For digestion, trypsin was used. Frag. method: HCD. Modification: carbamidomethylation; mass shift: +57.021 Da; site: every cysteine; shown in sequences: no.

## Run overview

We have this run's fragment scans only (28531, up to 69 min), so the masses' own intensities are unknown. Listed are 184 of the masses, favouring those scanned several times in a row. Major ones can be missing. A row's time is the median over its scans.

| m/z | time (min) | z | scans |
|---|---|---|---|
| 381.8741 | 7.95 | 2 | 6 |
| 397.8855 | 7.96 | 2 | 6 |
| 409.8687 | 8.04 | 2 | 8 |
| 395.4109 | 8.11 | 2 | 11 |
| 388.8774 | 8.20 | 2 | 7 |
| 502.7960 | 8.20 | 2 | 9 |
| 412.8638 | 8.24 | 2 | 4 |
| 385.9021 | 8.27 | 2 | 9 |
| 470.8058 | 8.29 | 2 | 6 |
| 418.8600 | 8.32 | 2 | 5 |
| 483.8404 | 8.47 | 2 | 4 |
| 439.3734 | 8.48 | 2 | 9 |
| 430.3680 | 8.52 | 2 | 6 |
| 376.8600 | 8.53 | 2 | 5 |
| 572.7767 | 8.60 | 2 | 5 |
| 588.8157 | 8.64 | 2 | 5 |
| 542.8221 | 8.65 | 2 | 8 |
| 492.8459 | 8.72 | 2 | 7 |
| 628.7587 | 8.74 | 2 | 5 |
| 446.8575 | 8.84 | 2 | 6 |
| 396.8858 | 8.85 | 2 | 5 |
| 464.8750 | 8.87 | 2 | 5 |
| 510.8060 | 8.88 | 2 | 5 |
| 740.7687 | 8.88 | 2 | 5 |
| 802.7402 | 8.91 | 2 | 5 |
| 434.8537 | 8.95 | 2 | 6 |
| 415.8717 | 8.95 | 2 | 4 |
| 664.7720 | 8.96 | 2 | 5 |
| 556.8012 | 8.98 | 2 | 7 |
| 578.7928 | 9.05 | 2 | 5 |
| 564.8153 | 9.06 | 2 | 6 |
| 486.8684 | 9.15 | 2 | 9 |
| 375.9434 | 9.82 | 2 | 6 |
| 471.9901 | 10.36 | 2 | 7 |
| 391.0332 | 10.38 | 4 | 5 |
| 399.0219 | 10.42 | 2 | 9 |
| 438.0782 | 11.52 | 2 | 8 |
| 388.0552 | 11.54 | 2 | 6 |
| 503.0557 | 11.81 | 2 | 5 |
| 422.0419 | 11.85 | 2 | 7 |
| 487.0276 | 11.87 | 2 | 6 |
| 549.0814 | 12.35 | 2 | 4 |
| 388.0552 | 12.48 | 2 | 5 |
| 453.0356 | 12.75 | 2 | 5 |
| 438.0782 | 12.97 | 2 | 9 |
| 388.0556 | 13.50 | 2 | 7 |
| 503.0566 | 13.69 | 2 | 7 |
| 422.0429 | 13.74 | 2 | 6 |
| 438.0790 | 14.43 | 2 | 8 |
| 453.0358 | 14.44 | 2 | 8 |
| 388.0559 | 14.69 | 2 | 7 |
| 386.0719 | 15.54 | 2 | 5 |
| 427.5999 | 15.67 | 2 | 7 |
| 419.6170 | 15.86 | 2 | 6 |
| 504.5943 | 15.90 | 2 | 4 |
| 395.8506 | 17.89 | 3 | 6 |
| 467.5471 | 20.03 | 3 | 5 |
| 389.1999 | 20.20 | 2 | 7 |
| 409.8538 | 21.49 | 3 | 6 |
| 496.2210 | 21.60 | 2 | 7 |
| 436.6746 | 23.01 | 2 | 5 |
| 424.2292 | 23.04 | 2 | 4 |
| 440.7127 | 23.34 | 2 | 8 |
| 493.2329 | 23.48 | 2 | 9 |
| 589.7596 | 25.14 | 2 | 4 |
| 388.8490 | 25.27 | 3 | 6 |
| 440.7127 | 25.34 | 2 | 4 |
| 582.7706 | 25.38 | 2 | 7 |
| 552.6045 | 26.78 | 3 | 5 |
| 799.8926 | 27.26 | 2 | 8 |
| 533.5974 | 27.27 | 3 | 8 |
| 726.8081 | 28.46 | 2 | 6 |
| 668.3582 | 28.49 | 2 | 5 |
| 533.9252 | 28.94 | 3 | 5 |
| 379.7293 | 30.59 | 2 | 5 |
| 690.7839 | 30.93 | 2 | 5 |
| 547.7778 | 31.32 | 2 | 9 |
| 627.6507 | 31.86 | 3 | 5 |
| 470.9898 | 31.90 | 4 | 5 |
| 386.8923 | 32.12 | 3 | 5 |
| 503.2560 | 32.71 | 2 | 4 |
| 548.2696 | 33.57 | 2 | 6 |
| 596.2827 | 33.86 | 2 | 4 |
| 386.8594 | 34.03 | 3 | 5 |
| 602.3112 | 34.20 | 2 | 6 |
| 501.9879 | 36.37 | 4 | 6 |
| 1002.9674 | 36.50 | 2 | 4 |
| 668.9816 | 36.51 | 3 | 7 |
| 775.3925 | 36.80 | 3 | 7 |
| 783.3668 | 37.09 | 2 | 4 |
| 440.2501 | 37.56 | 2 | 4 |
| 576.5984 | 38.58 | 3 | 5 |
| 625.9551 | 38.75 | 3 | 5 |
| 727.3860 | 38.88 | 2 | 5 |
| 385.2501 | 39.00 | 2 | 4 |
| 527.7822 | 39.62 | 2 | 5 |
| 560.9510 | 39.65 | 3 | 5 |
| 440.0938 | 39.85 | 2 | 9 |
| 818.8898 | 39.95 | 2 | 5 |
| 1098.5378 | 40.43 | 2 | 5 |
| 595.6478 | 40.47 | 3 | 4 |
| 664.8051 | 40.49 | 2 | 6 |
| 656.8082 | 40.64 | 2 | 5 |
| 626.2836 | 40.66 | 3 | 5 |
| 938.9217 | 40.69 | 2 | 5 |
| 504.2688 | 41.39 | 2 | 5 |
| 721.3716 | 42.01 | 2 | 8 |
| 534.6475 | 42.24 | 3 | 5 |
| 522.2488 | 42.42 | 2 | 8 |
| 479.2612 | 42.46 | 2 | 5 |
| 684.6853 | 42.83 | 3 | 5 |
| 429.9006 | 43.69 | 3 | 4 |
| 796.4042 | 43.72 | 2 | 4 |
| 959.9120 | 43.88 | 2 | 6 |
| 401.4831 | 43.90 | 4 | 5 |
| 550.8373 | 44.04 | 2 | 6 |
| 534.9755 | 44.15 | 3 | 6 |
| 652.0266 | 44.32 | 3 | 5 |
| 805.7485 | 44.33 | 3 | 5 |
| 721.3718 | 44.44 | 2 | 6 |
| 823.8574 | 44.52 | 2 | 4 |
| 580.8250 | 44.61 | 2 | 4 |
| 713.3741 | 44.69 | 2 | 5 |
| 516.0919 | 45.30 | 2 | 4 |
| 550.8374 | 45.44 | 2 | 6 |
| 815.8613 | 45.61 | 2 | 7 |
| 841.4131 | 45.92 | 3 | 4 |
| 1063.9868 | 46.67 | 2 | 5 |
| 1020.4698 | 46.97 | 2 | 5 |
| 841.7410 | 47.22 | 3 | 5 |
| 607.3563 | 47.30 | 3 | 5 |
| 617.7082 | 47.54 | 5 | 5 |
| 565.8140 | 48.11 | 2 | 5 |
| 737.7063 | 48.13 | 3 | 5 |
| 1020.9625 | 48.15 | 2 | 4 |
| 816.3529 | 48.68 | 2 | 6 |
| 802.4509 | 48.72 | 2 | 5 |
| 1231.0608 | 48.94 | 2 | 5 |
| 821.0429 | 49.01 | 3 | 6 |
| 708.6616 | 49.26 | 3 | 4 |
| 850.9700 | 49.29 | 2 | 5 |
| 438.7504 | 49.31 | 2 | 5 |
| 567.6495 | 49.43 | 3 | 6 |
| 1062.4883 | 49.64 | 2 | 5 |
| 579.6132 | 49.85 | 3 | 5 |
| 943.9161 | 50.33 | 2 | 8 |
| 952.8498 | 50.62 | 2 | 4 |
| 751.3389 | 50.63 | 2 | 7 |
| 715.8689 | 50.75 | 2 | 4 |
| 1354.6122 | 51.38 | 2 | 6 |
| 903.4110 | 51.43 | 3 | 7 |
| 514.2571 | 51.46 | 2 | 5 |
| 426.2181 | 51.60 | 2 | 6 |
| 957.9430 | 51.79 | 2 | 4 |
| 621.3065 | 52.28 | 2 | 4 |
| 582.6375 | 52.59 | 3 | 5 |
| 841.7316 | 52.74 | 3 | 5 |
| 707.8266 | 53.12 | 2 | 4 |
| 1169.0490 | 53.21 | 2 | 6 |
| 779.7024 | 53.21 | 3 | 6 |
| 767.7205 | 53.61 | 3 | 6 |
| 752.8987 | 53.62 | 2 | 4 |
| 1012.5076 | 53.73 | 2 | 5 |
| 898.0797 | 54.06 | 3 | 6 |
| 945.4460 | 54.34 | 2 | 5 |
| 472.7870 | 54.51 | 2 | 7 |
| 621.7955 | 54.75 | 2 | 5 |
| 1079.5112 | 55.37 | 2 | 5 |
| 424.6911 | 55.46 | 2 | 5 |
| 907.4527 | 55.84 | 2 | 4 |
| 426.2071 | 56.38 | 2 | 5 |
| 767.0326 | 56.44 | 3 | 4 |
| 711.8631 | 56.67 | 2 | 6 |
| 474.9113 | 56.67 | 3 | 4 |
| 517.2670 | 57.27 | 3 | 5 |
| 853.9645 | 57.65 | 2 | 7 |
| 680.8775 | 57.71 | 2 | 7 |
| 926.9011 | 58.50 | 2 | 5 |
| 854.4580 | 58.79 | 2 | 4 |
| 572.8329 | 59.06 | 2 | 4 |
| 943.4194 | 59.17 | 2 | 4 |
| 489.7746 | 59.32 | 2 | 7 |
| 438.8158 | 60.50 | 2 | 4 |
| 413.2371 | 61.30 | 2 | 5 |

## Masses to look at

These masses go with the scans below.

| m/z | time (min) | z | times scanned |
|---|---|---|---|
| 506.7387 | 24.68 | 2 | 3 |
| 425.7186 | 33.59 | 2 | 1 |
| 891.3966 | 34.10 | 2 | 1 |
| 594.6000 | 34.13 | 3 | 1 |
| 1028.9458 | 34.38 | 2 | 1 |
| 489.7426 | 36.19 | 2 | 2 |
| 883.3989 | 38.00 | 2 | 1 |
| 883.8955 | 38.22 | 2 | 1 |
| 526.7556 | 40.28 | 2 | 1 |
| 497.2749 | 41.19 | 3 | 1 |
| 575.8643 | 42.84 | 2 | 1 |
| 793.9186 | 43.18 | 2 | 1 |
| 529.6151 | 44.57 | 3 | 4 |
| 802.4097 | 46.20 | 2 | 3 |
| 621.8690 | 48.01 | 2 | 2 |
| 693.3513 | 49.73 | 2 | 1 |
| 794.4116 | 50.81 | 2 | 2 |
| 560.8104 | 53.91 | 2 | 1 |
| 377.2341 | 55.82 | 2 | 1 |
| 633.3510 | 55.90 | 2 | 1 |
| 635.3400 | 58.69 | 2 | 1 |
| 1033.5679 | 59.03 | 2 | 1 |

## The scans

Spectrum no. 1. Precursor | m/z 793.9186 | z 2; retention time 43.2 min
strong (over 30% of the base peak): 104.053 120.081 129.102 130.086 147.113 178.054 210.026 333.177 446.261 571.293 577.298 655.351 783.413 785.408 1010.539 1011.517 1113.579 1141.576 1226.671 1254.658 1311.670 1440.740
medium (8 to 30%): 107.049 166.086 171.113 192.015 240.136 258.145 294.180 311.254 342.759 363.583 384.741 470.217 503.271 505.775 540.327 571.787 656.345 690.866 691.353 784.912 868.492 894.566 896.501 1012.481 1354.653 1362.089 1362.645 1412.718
Likeliest peptide: RGLNVDQLNMLGEK
Probability: 0.99
Peak identities: 104.053 -> imm M; 129.102 -> y1-H2O; 130.086 -> y1-NH3; 147.113 -> y1; 171.113 -> internal GL; 258.145 -> y2-H2O; 333.177 -> y3; 446.261 -> y4; 505.775 -> b9^2+; 540.327 -> b5; 571.293 -> b10^2+; 577.298 -> y5; 655.351 -> b6; 656.345 -> b12^2+; 691.353 -> y6; 783.413 -> b7; 784.912 -> p-H2O^2+; 785.408 -> p-NH3^2+; 896.501 -> b8; 1010.539 -> b9; 1113.579 -> a10; 1141.576 -> b10; 1226.671 -> a11; 1254.658 -> b11; 1311.670 -> b12; 1412.718 -> y13-H2O; 1440.740 -> b13

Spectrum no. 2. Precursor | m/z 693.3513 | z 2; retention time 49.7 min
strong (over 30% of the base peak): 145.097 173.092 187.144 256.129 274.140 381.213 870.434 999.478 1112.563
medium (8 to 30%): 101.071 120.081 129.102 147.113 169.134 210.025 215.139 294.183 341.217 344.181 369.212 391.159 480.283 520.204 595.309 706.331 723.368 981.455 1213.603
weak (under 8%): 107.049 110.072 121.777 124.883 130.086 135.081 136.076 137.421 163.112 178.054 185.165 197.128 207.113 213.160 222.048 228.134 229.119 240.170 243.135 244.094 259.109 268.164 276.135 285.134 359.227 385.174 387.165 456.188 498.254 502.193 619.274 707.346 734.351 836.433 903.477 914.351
Likeliest peptide: TATIEFQDVSFK
Probability: 0.99
Peak identities: 101.071 -> imm Q; 120.081 -> imm F; 129.102 -> y1-H2O; 130.086 -> y1-NH3; 145.097 -> a2; 147.113 -> y1; 173.092 -> b2; 187.144 -> internal TI-CO; 197.128 -> internal TI-H2O; 215.139 -> internal TI; 243.135 -> internal IE; 244.094 -> internal QD; 256.129 -> b3-H2O; 274.140 -> b3; 276.135 -> internal FQ; 294.183 -> y2; 344.181 -> internal TIE; 369.212 -> b4-H2O; 381.213 -> y3; 391.159 -> internal FQD; 480.283 -> y4; 498.254 -> b5-H2O; 520.204 -> internal EFQD; 595.309 -> y5; 723.368 -> y6; 870.434 -> y7; 999.478 -> y8; 1112.563 -> y9; 1213.603 -> y10

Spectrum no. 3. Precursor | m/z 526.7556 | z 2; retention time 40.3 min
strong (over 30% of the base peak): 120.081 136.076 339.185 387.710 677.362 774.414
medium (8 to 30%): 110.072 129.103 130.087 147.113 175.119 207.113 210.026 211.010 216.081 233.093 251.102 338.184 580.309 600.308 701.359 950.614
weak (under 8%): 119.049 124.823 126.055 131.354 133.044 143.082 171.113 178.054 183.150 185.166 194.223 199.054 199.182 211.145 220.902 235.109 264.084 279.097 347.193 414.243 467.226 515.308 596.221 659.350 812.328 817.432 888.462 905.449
Likeliest peptide: YDPPLEYR
Probability: 0.99
Peak identities: 136.076 -> imm Y; 175.119 -> y1; 183.150 -> internal PL-CO; 211.145 -> internal PL; 251.102 -> a2; 279.097 -> b2; 338.184 -> y2; 339.185 -> y5^2+; 387.710 -> y6^2+; 467.226 -> y3; 580.309 -> y4; 659.350 -> y5-H2O; 677.362 -> y5; 774.414 -> y6

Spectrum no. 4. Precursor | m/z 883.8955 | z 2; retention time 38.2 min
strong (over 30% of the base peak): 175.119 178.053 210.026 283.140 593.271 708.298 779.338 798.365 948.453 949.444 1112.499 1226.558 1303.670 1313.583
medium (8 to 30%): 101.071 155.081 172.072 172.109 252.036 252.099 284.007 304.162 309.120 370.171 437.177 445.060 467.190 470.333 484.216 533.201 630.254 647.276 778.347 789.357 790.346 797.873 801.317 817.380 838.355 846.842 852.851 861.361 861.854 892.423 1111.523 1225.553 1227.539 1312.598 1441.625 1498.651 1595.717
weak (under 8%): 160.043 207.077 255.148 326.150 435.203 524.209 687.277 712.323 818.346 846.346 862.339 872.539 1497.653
Likeliest peptide: GNPGQSNYGLAN[+0.9840]SAMER
Probability: 0.99
Peak identities: 101.071 -> imm Q; 155.081 -> internal PG; 172.072 -> b2; 175.119 -> y1; 252.099 -> b3-NH3; 283.140 -> internal PGQ; 304.162 -> y2; 309.120 -> b4-NH3; 326.150 -> b4; 370.171 -> internal PGQS; 435.203 -> y3; 437.177 -> b5-NH3; 484.216 -> internal PGQSN; 524.209 -> b6-NH3; 593.271 -> y5; 647.276 -> internal PGQSNY; 708.298 -> y6; 712.323 -> y13-H2O^2+; 779.338 -> y7; 789.357 -> y15-H2O^2+; 790.346 -> a8; 798.365 -> y15^2+; 801.317 -> b8-NH3; 818.346 -> b8; 892.423 -> y8; 949.444 -> y9; 1112.499 -> y10; 1226.558 -> y11; 1313.583 -> y12; 1441.625 -> y13; 1498.651 -> y14; 1595.717 -> y15

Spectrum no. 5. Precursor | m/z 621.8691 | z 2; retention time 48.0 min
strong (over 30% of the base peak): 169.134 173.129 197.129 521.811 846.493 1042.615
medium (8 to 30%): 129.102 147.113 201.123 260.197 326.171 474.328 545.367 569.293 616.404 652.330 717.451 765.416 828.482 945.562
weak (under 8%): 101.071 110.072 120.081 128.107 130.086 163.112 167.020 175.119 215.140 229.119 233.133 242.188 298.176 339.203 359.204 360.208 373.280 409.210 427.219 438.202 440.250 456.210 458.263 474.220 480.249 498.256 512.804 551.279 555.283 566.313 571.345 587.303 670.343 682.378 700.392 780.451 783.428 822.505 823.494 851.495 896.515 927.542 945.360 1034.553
Likeliest peptide: TVPVETAATLLK
Probability: 0.99
Peak identities: 129.102 -> y1-H2O; 130.086 -> y1-NH3; 147.113 -> y1; 169.134 -> internal VP-CO; 173.129 -> a2; 197.129 -> internal VP; 201.123 -> b2; 215.140 -> internal TL; 229.119 -> internal VE; 242.188 -> y2-H2O; 260.197 -> y2; 298.176 -> b3; 326.171 -> internal PVE; 373.280 -> y3; 427.219 -> internal PVET; 474.328 -> y4; 498.256 -> internal PVETA; 512.804 -> y10-H2O^2+; 521.811 -> y10^2+; 545.367 -> y5; 569.293 -> internal PVETAA; 571.345 -> y11^2+; 616.404 -> y6; 717.451 -> y7; 828.482 -> y8-H2O; 846.493 -> y8; 945.562 -> y9; 1042.615 -> y10

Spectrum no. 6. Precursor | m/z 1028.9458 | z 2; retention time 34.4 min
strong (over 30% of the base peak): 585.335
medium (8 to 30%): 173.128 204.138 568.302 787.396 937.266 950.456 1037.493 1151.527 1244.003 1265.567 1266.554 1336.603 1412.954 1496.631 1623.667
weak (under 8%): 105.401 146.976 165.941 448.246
Likeliest peptide: SLGTSDCANNSYSDPNQVK
Probability: 0.90
Peak identities: 173.128 -> a2; 568.302 -> y5-NH3; 585.335 -> y5; 787.396 -> y7; 950.456 -> y8; 1037.493 -> y9; 1151.527 -> y10; 1265.567 -> y11; 1336.603 -> y12; 1496.631 -> y13

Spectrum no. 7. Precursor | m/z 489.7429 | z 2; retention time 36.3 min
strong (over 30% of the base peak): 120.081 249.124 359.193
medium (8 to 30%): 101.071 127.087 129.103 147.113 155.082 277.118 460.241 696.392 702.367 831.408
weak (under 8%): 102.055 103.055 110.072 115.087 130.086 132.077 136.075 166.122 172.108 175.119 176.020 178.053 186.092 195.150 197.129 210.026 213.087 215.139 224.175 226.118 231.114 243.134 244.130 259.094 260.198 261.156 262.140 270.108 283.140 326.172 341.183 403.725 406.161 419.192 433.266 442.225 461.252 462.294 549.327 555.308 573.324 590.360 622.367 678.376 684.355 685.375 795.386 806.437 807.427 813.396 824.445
Likeliest peptide: FEELTPDK
Probability: 0.99
Peak identities: 102.055 -> imm E; 120.081 -> imm F; 129.103 -> y1-H2O; 130.086 -> y1-NH3; 147.113 -> y1; 197.129 -> internal LT-H2O; 213.087 -> internal PD; 215.139 -> internal LT; 243.134 -> internal EL; 244.130 -> y2-H2O; 249.124 -> a2; 259.094 -> internal EE; 262.140 -> y2; 277.118 -> b2; 341.183 -> y3-H2O; 359.193 -> y3; 406.161 -> b3; 442.225 -> y4-H2O; 460.241 -> y4; 555.308 -> y5-H2O; 573.324 -> y5; 684.355 -> y6-H2O; 702.367 -> y6; 813.396 -> y7-H2O; 831.408 -> y7
Probable second peptide in the scan: GPQFSTTIK/2 at m/z 489.77, with 155.082 -> b2; 260.198 -> y2; 283.140 -> b3; 462.294 -> y4; 549.327 -> y5; 696.392 -> y6; 824.445 -> y7

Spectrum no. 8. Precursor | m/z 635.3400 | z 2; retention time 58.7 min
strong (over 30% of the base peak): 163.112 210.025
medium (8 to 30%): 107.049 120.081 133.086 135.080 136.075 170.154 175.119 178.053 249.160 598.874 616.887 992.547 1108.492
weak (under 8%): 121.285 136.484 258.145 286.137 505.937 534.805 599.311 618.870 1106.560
Likeliest peptide: not identified

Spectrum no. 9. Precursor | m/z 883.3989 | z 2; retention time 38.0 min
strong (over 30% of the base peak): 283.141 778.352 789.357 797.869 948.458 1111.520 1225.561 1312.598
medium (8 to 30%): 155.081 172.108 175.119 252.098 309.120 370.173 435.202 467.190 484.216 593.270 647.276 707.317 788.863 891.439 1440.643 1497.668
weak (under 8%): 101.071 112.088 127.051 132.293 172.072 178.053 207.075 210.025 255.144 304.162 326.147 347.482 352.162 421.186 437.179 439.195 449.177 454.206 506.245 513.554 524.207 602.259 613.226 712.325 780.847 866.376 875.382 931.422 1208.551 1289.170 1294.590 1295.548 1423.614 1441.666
Against scan 4, the neutral mass is about 0.99 Da lighter. Recurring here: scan 4's b2, b4, y1, y2, y3 and y5. Moved by the same mass: scan 4's y6 to 707.317, y7 to 778.352, y8 to 891.439, y9 to 948.458, y10 to 1111.520.
Likeliest peptide: GNPGQSNYGLANSAMER
Probability: 0.99
Peak identities: 101.071 -> imm Q; 112.088 -> imm R-NH3; 155.081 -> internal PG; 172.072 -> b2; 175.119 -> y1; 252.098 -> b3-NH3; 283.141 -> internal PGQ; 304.162 -> y2; 309.120 -> b4-NH3; 326.147 -> b4; 370.173 -> internal PGQS; 435.202 -> y3; 437.179 -> b5-NH3; 454.206 -> b5; 484.216 -> internal PGQSN; 506.245 -> y4; 524.207 -> b6-NH3; 593.270 -> y5; 647.276 -> internal PGQSNY; 707.317 -> y6; 712.325 -> y13-NH3^2+; 778.352 -> y7; 788.863 -> y15-H2O^2+; 789.357 -> y15-NH3^2+; 797.869 -> y15^2+; 891.439 -> y8; 931.422 -> y9-NH3; 948.458 -> y9; 1111.520 -> y10; 1208.551 -> y11-NH3; 1225.561 -> y11; 1294.590 -> y12-H2O; 1312.598 -> y12; 1423.614 -> y13-NH3; 1440.643 -> y13; 1497.668 -> y14

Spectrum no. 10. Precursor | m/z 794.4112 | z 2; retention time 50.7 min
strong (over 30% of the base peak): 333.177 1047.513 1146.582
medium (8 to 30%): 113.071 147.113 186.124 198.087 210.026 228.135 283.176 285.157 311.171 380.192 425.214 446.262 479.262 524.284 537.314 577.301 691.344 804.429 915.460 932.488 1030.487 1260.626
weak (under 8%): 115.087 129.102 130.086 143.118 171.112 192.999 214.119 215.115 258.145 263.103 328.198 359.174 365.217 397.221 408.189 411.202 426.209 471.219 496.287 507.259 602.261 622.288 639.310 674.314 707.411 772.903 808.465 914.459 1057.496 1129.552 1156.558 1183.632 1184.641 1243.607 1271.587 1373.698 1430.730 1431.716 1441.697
Against scan 1, this peptide measures about 0.99 Da heavier. The peaks in common include that scan's y1, y3, y4, y5 and y6.
Likeliest peptide: R[+0.9840]GLNVDQLNMLGEK
Probability: 0.90
Peak identities: 129.102 -> y1-H2O; 130.086 -> y1-NH3; 143.118 -> internal GL-CO; 147.113 -> y1; 171.112 -> internal GL; 186.124 -> internal NV-CO; 198.087 -> b2-NH3; 214.119 -> internal NV; 215.115 -> b2; 228.135 -> internal LN; 258.145 -> y2-H2O; 285.157 -> internal GLN; 311.171 -> b3-NH3; 328.198 -> b3; 333.177 -> y3; 359.174 -> internal LNM; 425.214 -> b4-NH3; 446.262 -> y4; 471.219 -> internal DQLN; 524.284 -> b5-NH3; 577.301 -> y5; 639.310 -> b6-NH3; 674.314 -> y6-NH3; 691.344 -> y6; 804.429 -> y7; 915.460 -> y8-NH3; 932.488 -> y8; 1030.487 -> y9-NH3; 1047.513 -> y9; 1129.552 -> y10-NH3; 1146.582 -> y10; 1243.607 -> y11-NH3; 1260.626 -> y11; 1373.698 -> y12; 1430.730 -> y13

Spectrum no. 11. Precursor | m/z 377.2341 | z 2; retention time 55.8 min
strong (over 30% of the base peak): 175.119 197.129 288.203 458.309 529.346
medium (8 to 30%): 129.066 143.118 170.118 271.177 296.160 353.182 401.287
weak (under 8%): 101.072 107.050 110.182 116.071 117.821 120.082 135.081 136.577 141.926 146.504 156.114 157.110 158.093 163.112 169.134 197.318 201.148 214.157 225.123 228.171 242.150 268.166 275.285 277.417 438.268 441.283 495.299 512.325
Likeliest peptide: [-17.0265]-QIAGILR
Probability: 0.99
Peak identities: 101.072 -> imm Q; 129.066 -> internal AG; 157.110 -> y1-H2O; 158.093 -> y1-NH3; 175.119 -> y1; 197.129 -> a2; 225.123 -> b2; 242.150 -> internal IAG; 268.166 -> a3; 271.177 -> y2-NH3; 288.203 -> y2; 296.160 -> b3; 353.182 -> b4; 401.287 -> y3; 441.283 -> y4-NH3; 458.309 -> y4; 512.325 -> y5-NH3; 529.346 -> y5

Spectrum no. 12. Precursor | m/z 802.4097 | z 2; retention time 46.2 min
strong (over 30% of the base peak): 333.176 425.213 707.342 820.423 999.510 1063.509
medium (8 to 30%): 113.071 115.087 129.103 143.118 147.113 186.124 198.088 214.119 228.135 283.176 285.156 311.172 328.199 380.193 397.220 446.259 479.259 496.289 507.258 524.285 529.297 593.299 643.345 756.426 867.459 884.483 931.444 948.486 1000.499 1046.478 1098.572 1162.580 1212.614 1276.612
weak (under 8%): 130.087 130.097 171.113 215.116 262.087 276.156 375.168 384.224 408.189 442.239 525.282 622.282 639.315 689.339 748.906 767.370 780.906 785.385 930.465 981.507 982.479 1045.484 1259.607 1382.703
Compared with scan 10, the neutral mass is about 16.00 Da heavier. The peaks in common include that scan's b2, b3, y1, y3 and y4. Moved by the same mass: that scan's y5 to 593.299, y6 to 707.342, y7 to 820.423, y8 to 948.486, y9 to 1063.509.
Likeliest peptide: R[+0.9840]GLNVDQLNM[+15.9949]LGEK
Probability: 0.90
Peak identities: 129.103 -> y1-H2O; 130.087 -> y1-NH3; 130.097 -> a1; 143.118 -> internal GL-CO; 147.113 -> y1; 171.113 -> internal GL; 186.124 -> internal NV-CO; 198.088 -> b2-NH3; 214.119 -> internal NV; 215.116 -> b2; 228.135 -> internal LN; 262.087 -> internal NM[+15.9949]; 276.156 -> y2; 285.156 -> internal GLN; 311.172 -> b3-NH3; 328.199 -> b3; 333.176 -> y3; 375.168 -> internal LNM[+15.9949]; 384.224 -> internal GLNV; 425.213 -> b4-NH3; 442.239 -> b4; 446.259 -> y4; 524.285 -> b5-NH3; 529.297 -> y5-CH4SO; 593.299 -> y5; 639.315 -> b6-NH3; 643.345 -> y6-CH4SO; 689.339 -> y6-H2O; 707.342 -> y6; 756.426 -> y7-CH4SO; 767.370 -> b7-NH3; 820.423 -> y7; 884.483 -> y8-CH4SO; 930.465 -> y8-H2O; 931.444 -> y8-NH3; 948.486 -> y8; 999.510 -> y9-CH4SO; 1045.484 -> y9-H2O; 1046.478 -> y9-NH3; 1063.509 -> y9; 1162.580 -> y10; 1259.607 -> y11-NH3; 1276.612 -> y11

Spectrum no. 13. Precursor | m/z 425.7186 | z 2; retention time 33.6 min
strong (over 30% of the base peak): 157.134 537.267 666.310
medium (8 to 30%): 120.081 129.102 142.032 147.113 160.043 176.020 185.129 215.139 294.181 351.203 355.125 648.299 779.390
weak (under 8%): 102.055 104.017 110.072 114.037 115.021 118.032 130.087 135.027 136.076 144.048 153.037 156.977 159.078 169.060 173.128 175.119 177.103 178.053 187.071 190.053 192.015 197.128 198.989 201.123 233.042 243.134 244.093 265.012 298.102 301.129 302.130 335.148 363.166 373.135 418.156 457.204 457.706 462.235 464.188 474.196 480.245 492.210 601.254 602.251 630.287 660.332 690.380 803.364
Likeliest peptide: ALEGEGFK
Probability: 0.99
Peak identities: 102.055 -> imm E; 120.081 -> imm F; 129.102 -> y1-H2O; 130.087 -> y1-NH3; 147.113 -> y1; 157.134 -> a2; 159.078 -> internal EG-CO; 169.060 -> internal EG-H2O; 185.129 -> b2; 187.071 -> internal EG; 215.139 -> internal LE-CO; 243.134 -> internal LE; 244.093 -> internal GEG; 294.181 -> y2; 351.203 -> y3; 373.135 -> internal EGEG; 462.235 -> y4-H2O; 480.245 -> y4; 537.267 -> y5; 648.299 -> y6-H2O; 666.310 -> y6; 779.390 -> y7

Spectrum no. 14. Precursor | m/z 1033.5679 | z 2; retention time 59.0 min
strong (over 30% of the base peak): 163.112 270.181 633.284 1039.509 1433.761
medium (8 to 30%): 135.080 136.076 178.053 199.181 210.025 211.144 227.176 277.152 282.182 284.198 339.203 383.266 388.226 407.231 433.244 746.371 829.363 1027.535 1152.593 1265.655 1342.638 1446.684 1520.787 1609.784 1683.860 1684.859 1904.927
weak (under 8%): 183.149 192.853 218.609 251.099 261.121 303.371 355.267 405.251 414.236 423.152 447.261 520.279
Likeliest peptide: VGIIYSPALIPISGYDPYK
Probability: 0.99
Peak identities: 136.076 -> imm Y; 183.149 -> internal IP-CO; 199.181 -> internal II-CO; 211.144 -> internal IP; 227.176 -> internal II; 261.121 -> internal PY; 270.181 -> b3; 277.152 -> internal IY; 282.182 -> internal PAL; 284.198 -> internal GII; 355.267 -> a4; 383.266 -> b4; 407.231 -> y3; 423.152 -> internal SGYD; 447.261 -> internal GIIY; 633.284 -> internal PISGYD; 829.363 -> y7; 1039.509 -> y9; 1152.593 -> y10; 1265.655 -> y11; 1433.761 -> y13; 1520.787 -> y14; 1683.860 -> y15; 1684.859 -> y15 M+1

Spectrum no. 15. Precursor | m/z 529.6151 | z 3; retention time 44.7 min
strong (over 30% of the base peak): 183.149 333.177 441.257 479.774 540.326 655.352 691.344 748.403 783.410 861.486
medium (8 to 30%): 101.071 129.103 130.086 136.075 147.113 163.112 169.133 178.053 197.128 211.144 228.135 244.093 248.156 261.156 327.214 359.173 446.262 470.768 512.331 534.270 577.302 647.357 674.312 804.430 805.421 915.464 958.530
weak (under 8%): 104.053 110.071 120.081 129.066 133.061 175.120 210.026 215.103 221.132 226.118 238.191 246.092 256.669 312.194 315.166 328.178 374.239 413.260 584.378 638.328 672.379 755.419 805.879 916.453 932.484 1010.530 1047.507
Same neutral mass as scan 1, at another charge. Recurring here: scan 1's b6, b7, b9, y1, y3, y4, y5 and y6.
Likeliest peptide: RGLNVDQLNMLGEK
Probability: 0.99
Peak identities: 101.071 -> imm Q; 104.053 -> imm M; 129.103 -> y1-H2O; 130.086 -> y1-NH3; 147.113 -> y1; 215.103 -> internal VD; 221.132 -> b4^2+; 228.135 -> internal LN; 244.093 -> internal DQ; 246.092 -> internal NM; 315.166 -> y3-H2O; 327.214 -> b3; 328.178 -> b6^2+; 333.177 -> y3; 359.173 -> internal LNM; 413.260 -> a4; 441.257 -> b4; 446.262 -> y4; 512.331 -> a5; 540.326 -> b5; 577.302 -> y5; 638.328 -> b6-NH3; 655.352 -> b6; 674.312 -> y6-NH3; 691.344 -> y6; 755.419 -> a7; 783.410 -> b7; 804.430 -> y7; 915.464 -> y8-NH3; 932.484 -> y8; 1010.530 -> b9; 1047.507 -> y9

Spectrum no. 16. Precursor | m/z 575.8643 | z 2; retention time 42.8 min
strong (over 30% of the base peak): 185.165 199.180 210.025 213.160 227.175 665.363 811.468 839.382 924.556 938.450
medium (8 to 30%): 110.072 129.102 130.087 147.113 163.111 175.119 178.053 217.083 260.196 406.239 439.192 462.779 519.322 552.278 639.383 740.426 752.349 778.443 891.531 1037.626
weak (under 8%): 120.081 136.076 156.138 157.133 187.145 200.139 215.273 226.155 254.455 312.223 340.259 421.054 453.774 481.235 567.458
Likeliest peptide: LLLATHELLK
Probability: 0.99
Peak identities: 110.072 -> imm H; 129.102 -> y1-H2O; 130.087 -> y1-NH3; 147.113 -> y1; 199.180 -> a2; 227.175 -> b2; 260.196 -> y2; 340.259 -> b3; 406.239 -> y7^2+; 439.192 -> internal ATHE; 453.774 -> y8-H2O^2+; 462.779 -> y8^2+; 519.322 -> y9^2+; 639.383 -> y5; 740.426 -> y6; 778.443 -> b7; 811.468 -> y7; 891.531 -> b8; 924.556 -> y8; 1037.626 -> y9

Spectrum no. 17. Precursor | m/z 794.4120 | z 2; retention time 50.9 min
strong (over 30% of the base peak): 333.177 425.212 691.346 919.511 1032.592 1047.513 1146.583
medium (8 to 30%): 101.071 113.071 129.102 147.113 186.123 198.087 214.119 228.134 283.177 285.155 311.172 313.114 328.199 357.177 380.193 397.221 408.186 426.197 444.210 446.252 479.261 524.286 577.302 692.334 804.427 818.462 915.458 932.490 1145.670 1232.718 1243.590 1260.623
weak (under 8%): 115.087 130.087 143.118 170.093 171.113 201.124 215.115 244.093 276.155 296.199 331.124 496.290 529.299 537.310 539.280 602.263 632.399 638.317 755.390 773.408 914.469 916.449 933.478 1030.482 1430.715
The same precursor as scan 10 and at about the same time. The peaks in common include scan 10's y3, y5, y6, y7, y8, y9, y10 and y11.
Likeliest peptide: R[+0.9840]GLNVDQLNMLGEK
Probability: 0.90
Peak identities: 101.071 -> imm Q; 129.102 -> y1-H2O; 130.087 -> y1-NH3; 143.118 -> internal GL-CO; 147.113 -> y1; 171.113 -> internal GL; 186.123 -> internal NV-CO; 198.087 -> b2-NH3; 214.119 -> internal NV; 215.115 -> b2; 228.134 -> internal LN; 244.093 -> internal DQ; 276.155 -> y2; 285.155 -> internal GLN; 311.172 -> b3-NH3; 328.199 -> b3; 333.177 -> y3; 357.177 -> internal DQL; 425.212 -> b4-NH3; 524.286 -> b5-NH3; 577.302 -> y5; 691.346 -> y6; 804.427 -> y7; 914.469 -> y8-H2O; 915.458 -> y8-NH3; 932.490 -> y8; 1030.482 -> y9-NH3; 1047.513 -> y9; 1146.583 -> y10; 1243.590 -> y11-NH3; 1260.623 -> y11

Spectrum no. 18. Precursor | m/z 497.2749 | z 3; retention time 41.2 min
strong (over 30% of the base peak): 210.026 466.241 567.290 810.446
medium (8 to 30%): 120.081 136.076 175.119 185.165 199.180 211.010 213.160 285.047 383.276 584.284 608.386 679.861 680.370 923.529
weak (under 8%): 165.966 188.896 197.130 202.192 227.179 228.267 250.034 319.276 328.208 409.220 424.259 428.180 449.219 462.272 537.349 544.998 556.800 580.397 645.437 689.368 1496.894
Likeliest peptide: LLRPGASDLTGSFR
Probability: 0.99
Peak identities: 120.081 -> imm F; 175.119 -> y1; 199.180 -> a2; 227.179 -> b2; 383.276 -> b3; 409.220 -> y3; 428.180 -> internal PGASD; 449.219 -> y4-NH3; 462.272 -> b9^2+; 466.241 -> y4; 537.349 -> b5; 567.290 -> y5; 580.397 -> a6; 608.386 -> b6; 679.861 -> y13-H2O^2+; 680.370 -> y6; 810.446 -> b8; 923.529 -> b9

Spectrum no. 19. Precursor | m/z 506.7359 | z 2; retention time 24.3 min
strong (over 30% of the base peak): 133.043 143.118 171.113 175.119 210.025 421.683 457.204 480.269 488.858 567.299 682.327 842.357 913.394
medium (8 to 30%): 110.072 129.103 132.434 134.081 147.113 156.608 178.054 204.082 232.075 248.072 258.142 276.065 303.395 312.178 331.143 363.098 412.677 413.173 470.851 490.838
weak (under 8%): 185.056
Likeliest peptide: VACDSPAHR
Probability: 0.99
Peak identities: 110.072 -> imm H; 133.043 -> imm C(cam); 143.118 -> a2; 171.113 -> b2; 175.119 -> y1; 204.082 -> internal AC-CO; 232.075 -> internal AC; 248.072 -> internal CD-CO; 276.065 -> internal CD; 312.178 -> y2; 331.143 -> b3; 363.098 -> internal CDS; 412.677 -> y7-H2O^2+; 413.173 -> y7-NH3^2+; 421.683 -> y7^2+; 457.204 -> y8^2+; 480.269 -> y4; 567.299 -> y5; 682.327 -> y6; 842.357 -> y7; 913.394 -> y8

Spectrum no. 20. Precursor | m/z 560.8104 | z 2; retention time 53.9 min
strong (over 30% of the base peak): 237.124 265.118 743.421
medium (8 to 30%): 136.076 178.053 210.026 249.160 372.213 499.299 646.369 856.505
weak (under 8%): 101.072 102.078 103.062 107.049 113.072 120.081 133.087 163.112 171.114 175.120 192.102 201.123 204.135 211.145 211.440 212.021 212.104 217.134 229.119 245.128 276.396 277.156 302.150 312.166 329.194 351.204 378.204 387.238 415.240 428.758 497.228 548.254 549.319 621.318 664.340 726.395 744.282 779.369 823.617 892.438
Likeliest peptide: TYLPFGLGPR
Probability: 0.99
Peak identities: 120.081 -> imm F; 136.076 -> imm Y; 171.114 -> internal GL; 175.120 -> y1; 211.145 -> internal LP; 217.134 -> internal PF-CO; 237.124 -> a2; 245.128 -> internal PF; 249.160 -> internal YL-CO; 265.118 -> b2; 277.156 -> internal YL; 302.150 -> internal PFG; 312.166 -> y3-NH3; 329.194 -> y3; 372.213 -> y7^2+; 378.204 -> b3; 428.758 -> y8^2+; 499.299 -> y5; 646.369 -> y6; 726.395 -> y7-NH3; 743.421 -> y7; 856.505 -> y8

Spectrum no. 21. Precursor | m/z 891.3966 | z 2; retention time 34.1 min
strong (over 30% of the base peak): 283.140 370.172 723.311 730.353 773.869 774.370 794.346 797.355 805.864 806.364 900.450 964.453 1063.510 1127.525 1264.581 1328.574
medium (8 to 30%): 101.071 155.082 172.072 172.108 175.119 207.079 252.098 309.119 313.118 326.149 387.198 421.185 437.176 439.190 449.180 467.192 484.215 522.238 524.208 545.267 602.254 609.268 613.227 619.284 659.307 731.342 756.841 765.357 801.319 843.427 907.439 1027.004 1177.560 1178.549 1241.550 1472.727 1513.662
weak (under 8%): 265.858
Relative to scan 9, this peptide measures about 16.00 Da heavier. Recurring here: scan 9's b2, b4 and y1. Shifted by that mass: scan 9's y4 to 522.238, y5 to 609.268, y6 to 723.311, y7 to 794.346, y8 to 907.439.
Likeliest peptide: GNPGQSNYGLANSAM[+15.9949]ER
Probability: 0.99
Peak identities: 101.071 -> imm Q; 155.082 -> internal PG; 172.072 -> b2; 175.119 -> y1; 252.098 -> b3-NH3; 283.140 -> internal PGQ; 309.119 -> b4-NH3; 326.149 -> b4; 370.172 -> internal PGQS; 387.198 -> y3-CH4SO; 437.176 -> b5-NH3; 484.215 -> internal PGQSN; 522.238 -> y4; 524.208 -> b6-NH3; 545.267 -> y5-CH4SO; 609.268 -> y5; 659.307 -> y6-CH4SO; 723.311 -> y6; 730.353 -> y7-CH4SO; 773.869 -> y15-CH4SO^2+; 774.370 -> y15-CH4SO^2+ M+1; 794.346 -> y7; 797.355 -> y15-NH3^2+; 801.319 -> b8-NH3; 805.864 -> y15^2+; 806.364 -> y15^2+ M+1; 900.450 -> y9-CH4SO; 907.439 -> y8; 964.453 -> y9; 1127.525 -> y10; 1177.560 -> y11-CH4SO; 1241.550 -> y11; 1328.574 -> y12; 1513.662 -> y14

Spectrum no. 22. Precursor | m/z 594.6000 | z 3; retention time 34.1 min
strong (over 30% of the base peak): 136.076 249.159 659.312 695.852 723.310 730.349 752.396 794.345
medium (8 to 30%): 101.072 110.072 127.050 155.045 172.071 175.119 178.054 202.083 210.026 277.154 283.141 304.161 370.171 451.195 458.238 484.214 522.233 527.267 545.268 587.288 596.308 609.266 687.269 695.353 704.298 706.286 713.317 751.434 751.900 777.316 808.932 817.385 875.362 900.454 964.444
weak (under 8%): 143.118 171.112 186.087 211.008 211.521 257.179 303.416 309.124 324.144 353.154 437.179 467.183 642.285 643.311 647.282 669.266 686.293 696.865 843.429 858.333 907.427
The same neutral mass as scan 21, in a different charge state and at about the same time. Shared peaks include that scan's b2, y1, y4, y5, y6, y7, y8 and y9.
Likeliest peptide: GNPGQSNYGLANSAM[+15.9949]ER
Probability: 0.95
Peak identities: 101.072 -> imm Q; 136.076 -> imm Y; 155.045 -> b2-NH3; 172.071 -> b2; 175.119 -> y1; 283.141 -> internal PGQ; 304.161 -> y2; 353.154 -> y6-H2O^2+; 370.171 -> internal PGQS; 437.179 -> b5-NH3; 451.195 -> y3; 458.238 -> y4-CH4SO; 484.214 -> internal PGQSN; 522.233 -> y4; 545.268 -> y5-CH4SO; 609.266 -> y5; 647.282 -> internal PGQSNY; 659.312 -> y6-CH4SO; 706.286 -> y6-NH3; 723.310 -> y6; 730.349 -> y7-CH4SO; 777.316 -> y7-NH3; 794.345 -> y7; 843.429 -> y8-CH4SO; 858.333 -> b9-NH3; 875.362 -> b9; 900.454 -> y9-CH4SO; 907.427 -> y8; 964.444 -> y9

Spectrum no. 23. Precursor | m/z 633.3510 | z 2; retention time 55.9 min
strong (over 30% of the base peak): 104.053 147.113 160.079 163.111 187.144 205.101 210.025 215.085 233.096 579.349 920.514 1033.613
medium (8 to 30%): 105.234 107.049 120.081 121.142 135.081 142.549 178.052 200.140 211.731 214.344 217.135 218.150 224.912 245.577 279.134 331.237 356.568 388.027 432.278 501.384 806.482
Likeliest peptide: MTLNNIFTIAK
Probability: 0.99
Peak identities: 104.053 -> imm M; 120.081 -> imm F; 147.113 -> y1; 200.140 -> y2-H2O; 205.101 -> a2; 215.085 -> b2-H2O; 218.150 -> y2; 233.096 -> b2; 331.237 -> y3; 432.278 -> y4; 579.349 -> y5; 806.482 -> y7; 920.514 -> y8; 1033.613 -> y9

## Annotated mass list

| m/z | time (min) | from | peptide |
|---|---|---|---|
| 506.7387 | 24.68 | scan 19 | VACDSPAHR |
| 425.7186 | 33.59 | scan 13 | ALEGEGFK |
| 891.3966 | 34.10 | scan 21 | GNPGQSNYGLANSAM[+15.9949]ER |
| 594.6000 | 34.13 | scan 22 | GNPGQSNYGLANSAM[+15.9949]ER |
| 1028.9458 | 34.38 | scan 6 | SLGTSDCANNSYSDPNQVK |
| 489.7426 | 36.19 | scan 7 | FEELTPDK |
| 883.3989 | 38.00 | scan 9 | GNPGQSNYGLANSAMER |
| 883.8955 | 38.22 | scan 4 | GNPGQSNYGLAN[+0.9840]SAMER |
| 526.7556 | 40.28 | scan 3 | YDPPLEYR |
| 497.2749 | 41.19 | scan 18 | LLRPGASDLTGSFR |
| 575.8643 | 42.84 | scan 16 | LLLATHELLK |
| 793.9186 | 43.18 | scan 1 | RGLNVDQLNMLGEK |
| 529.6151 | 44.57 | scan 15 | RGLNVDQLNMLGEK |
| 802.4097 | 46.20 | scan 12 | R[+0.9840]GLNVDQLNM[+15.9949]LGEK |
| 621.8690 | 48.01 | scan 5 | TVPVETAATLLK |
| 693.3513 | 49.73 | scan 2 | TATIEFQDVSFK |
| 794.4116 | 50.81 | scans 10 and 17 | R[+0.9840]GLNVDQLNMLGEK |
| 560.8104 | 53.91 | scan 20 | TYLPFGLGPR |
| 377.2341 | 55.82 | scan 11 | [-17.0265]-QIAGILR |
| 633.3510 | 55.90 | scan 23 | MTLNNIFTIAK |
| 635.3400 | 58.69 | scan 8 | unlabelled |
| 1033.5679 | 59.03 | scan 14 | VGIIYSPALIPISGYDPYK |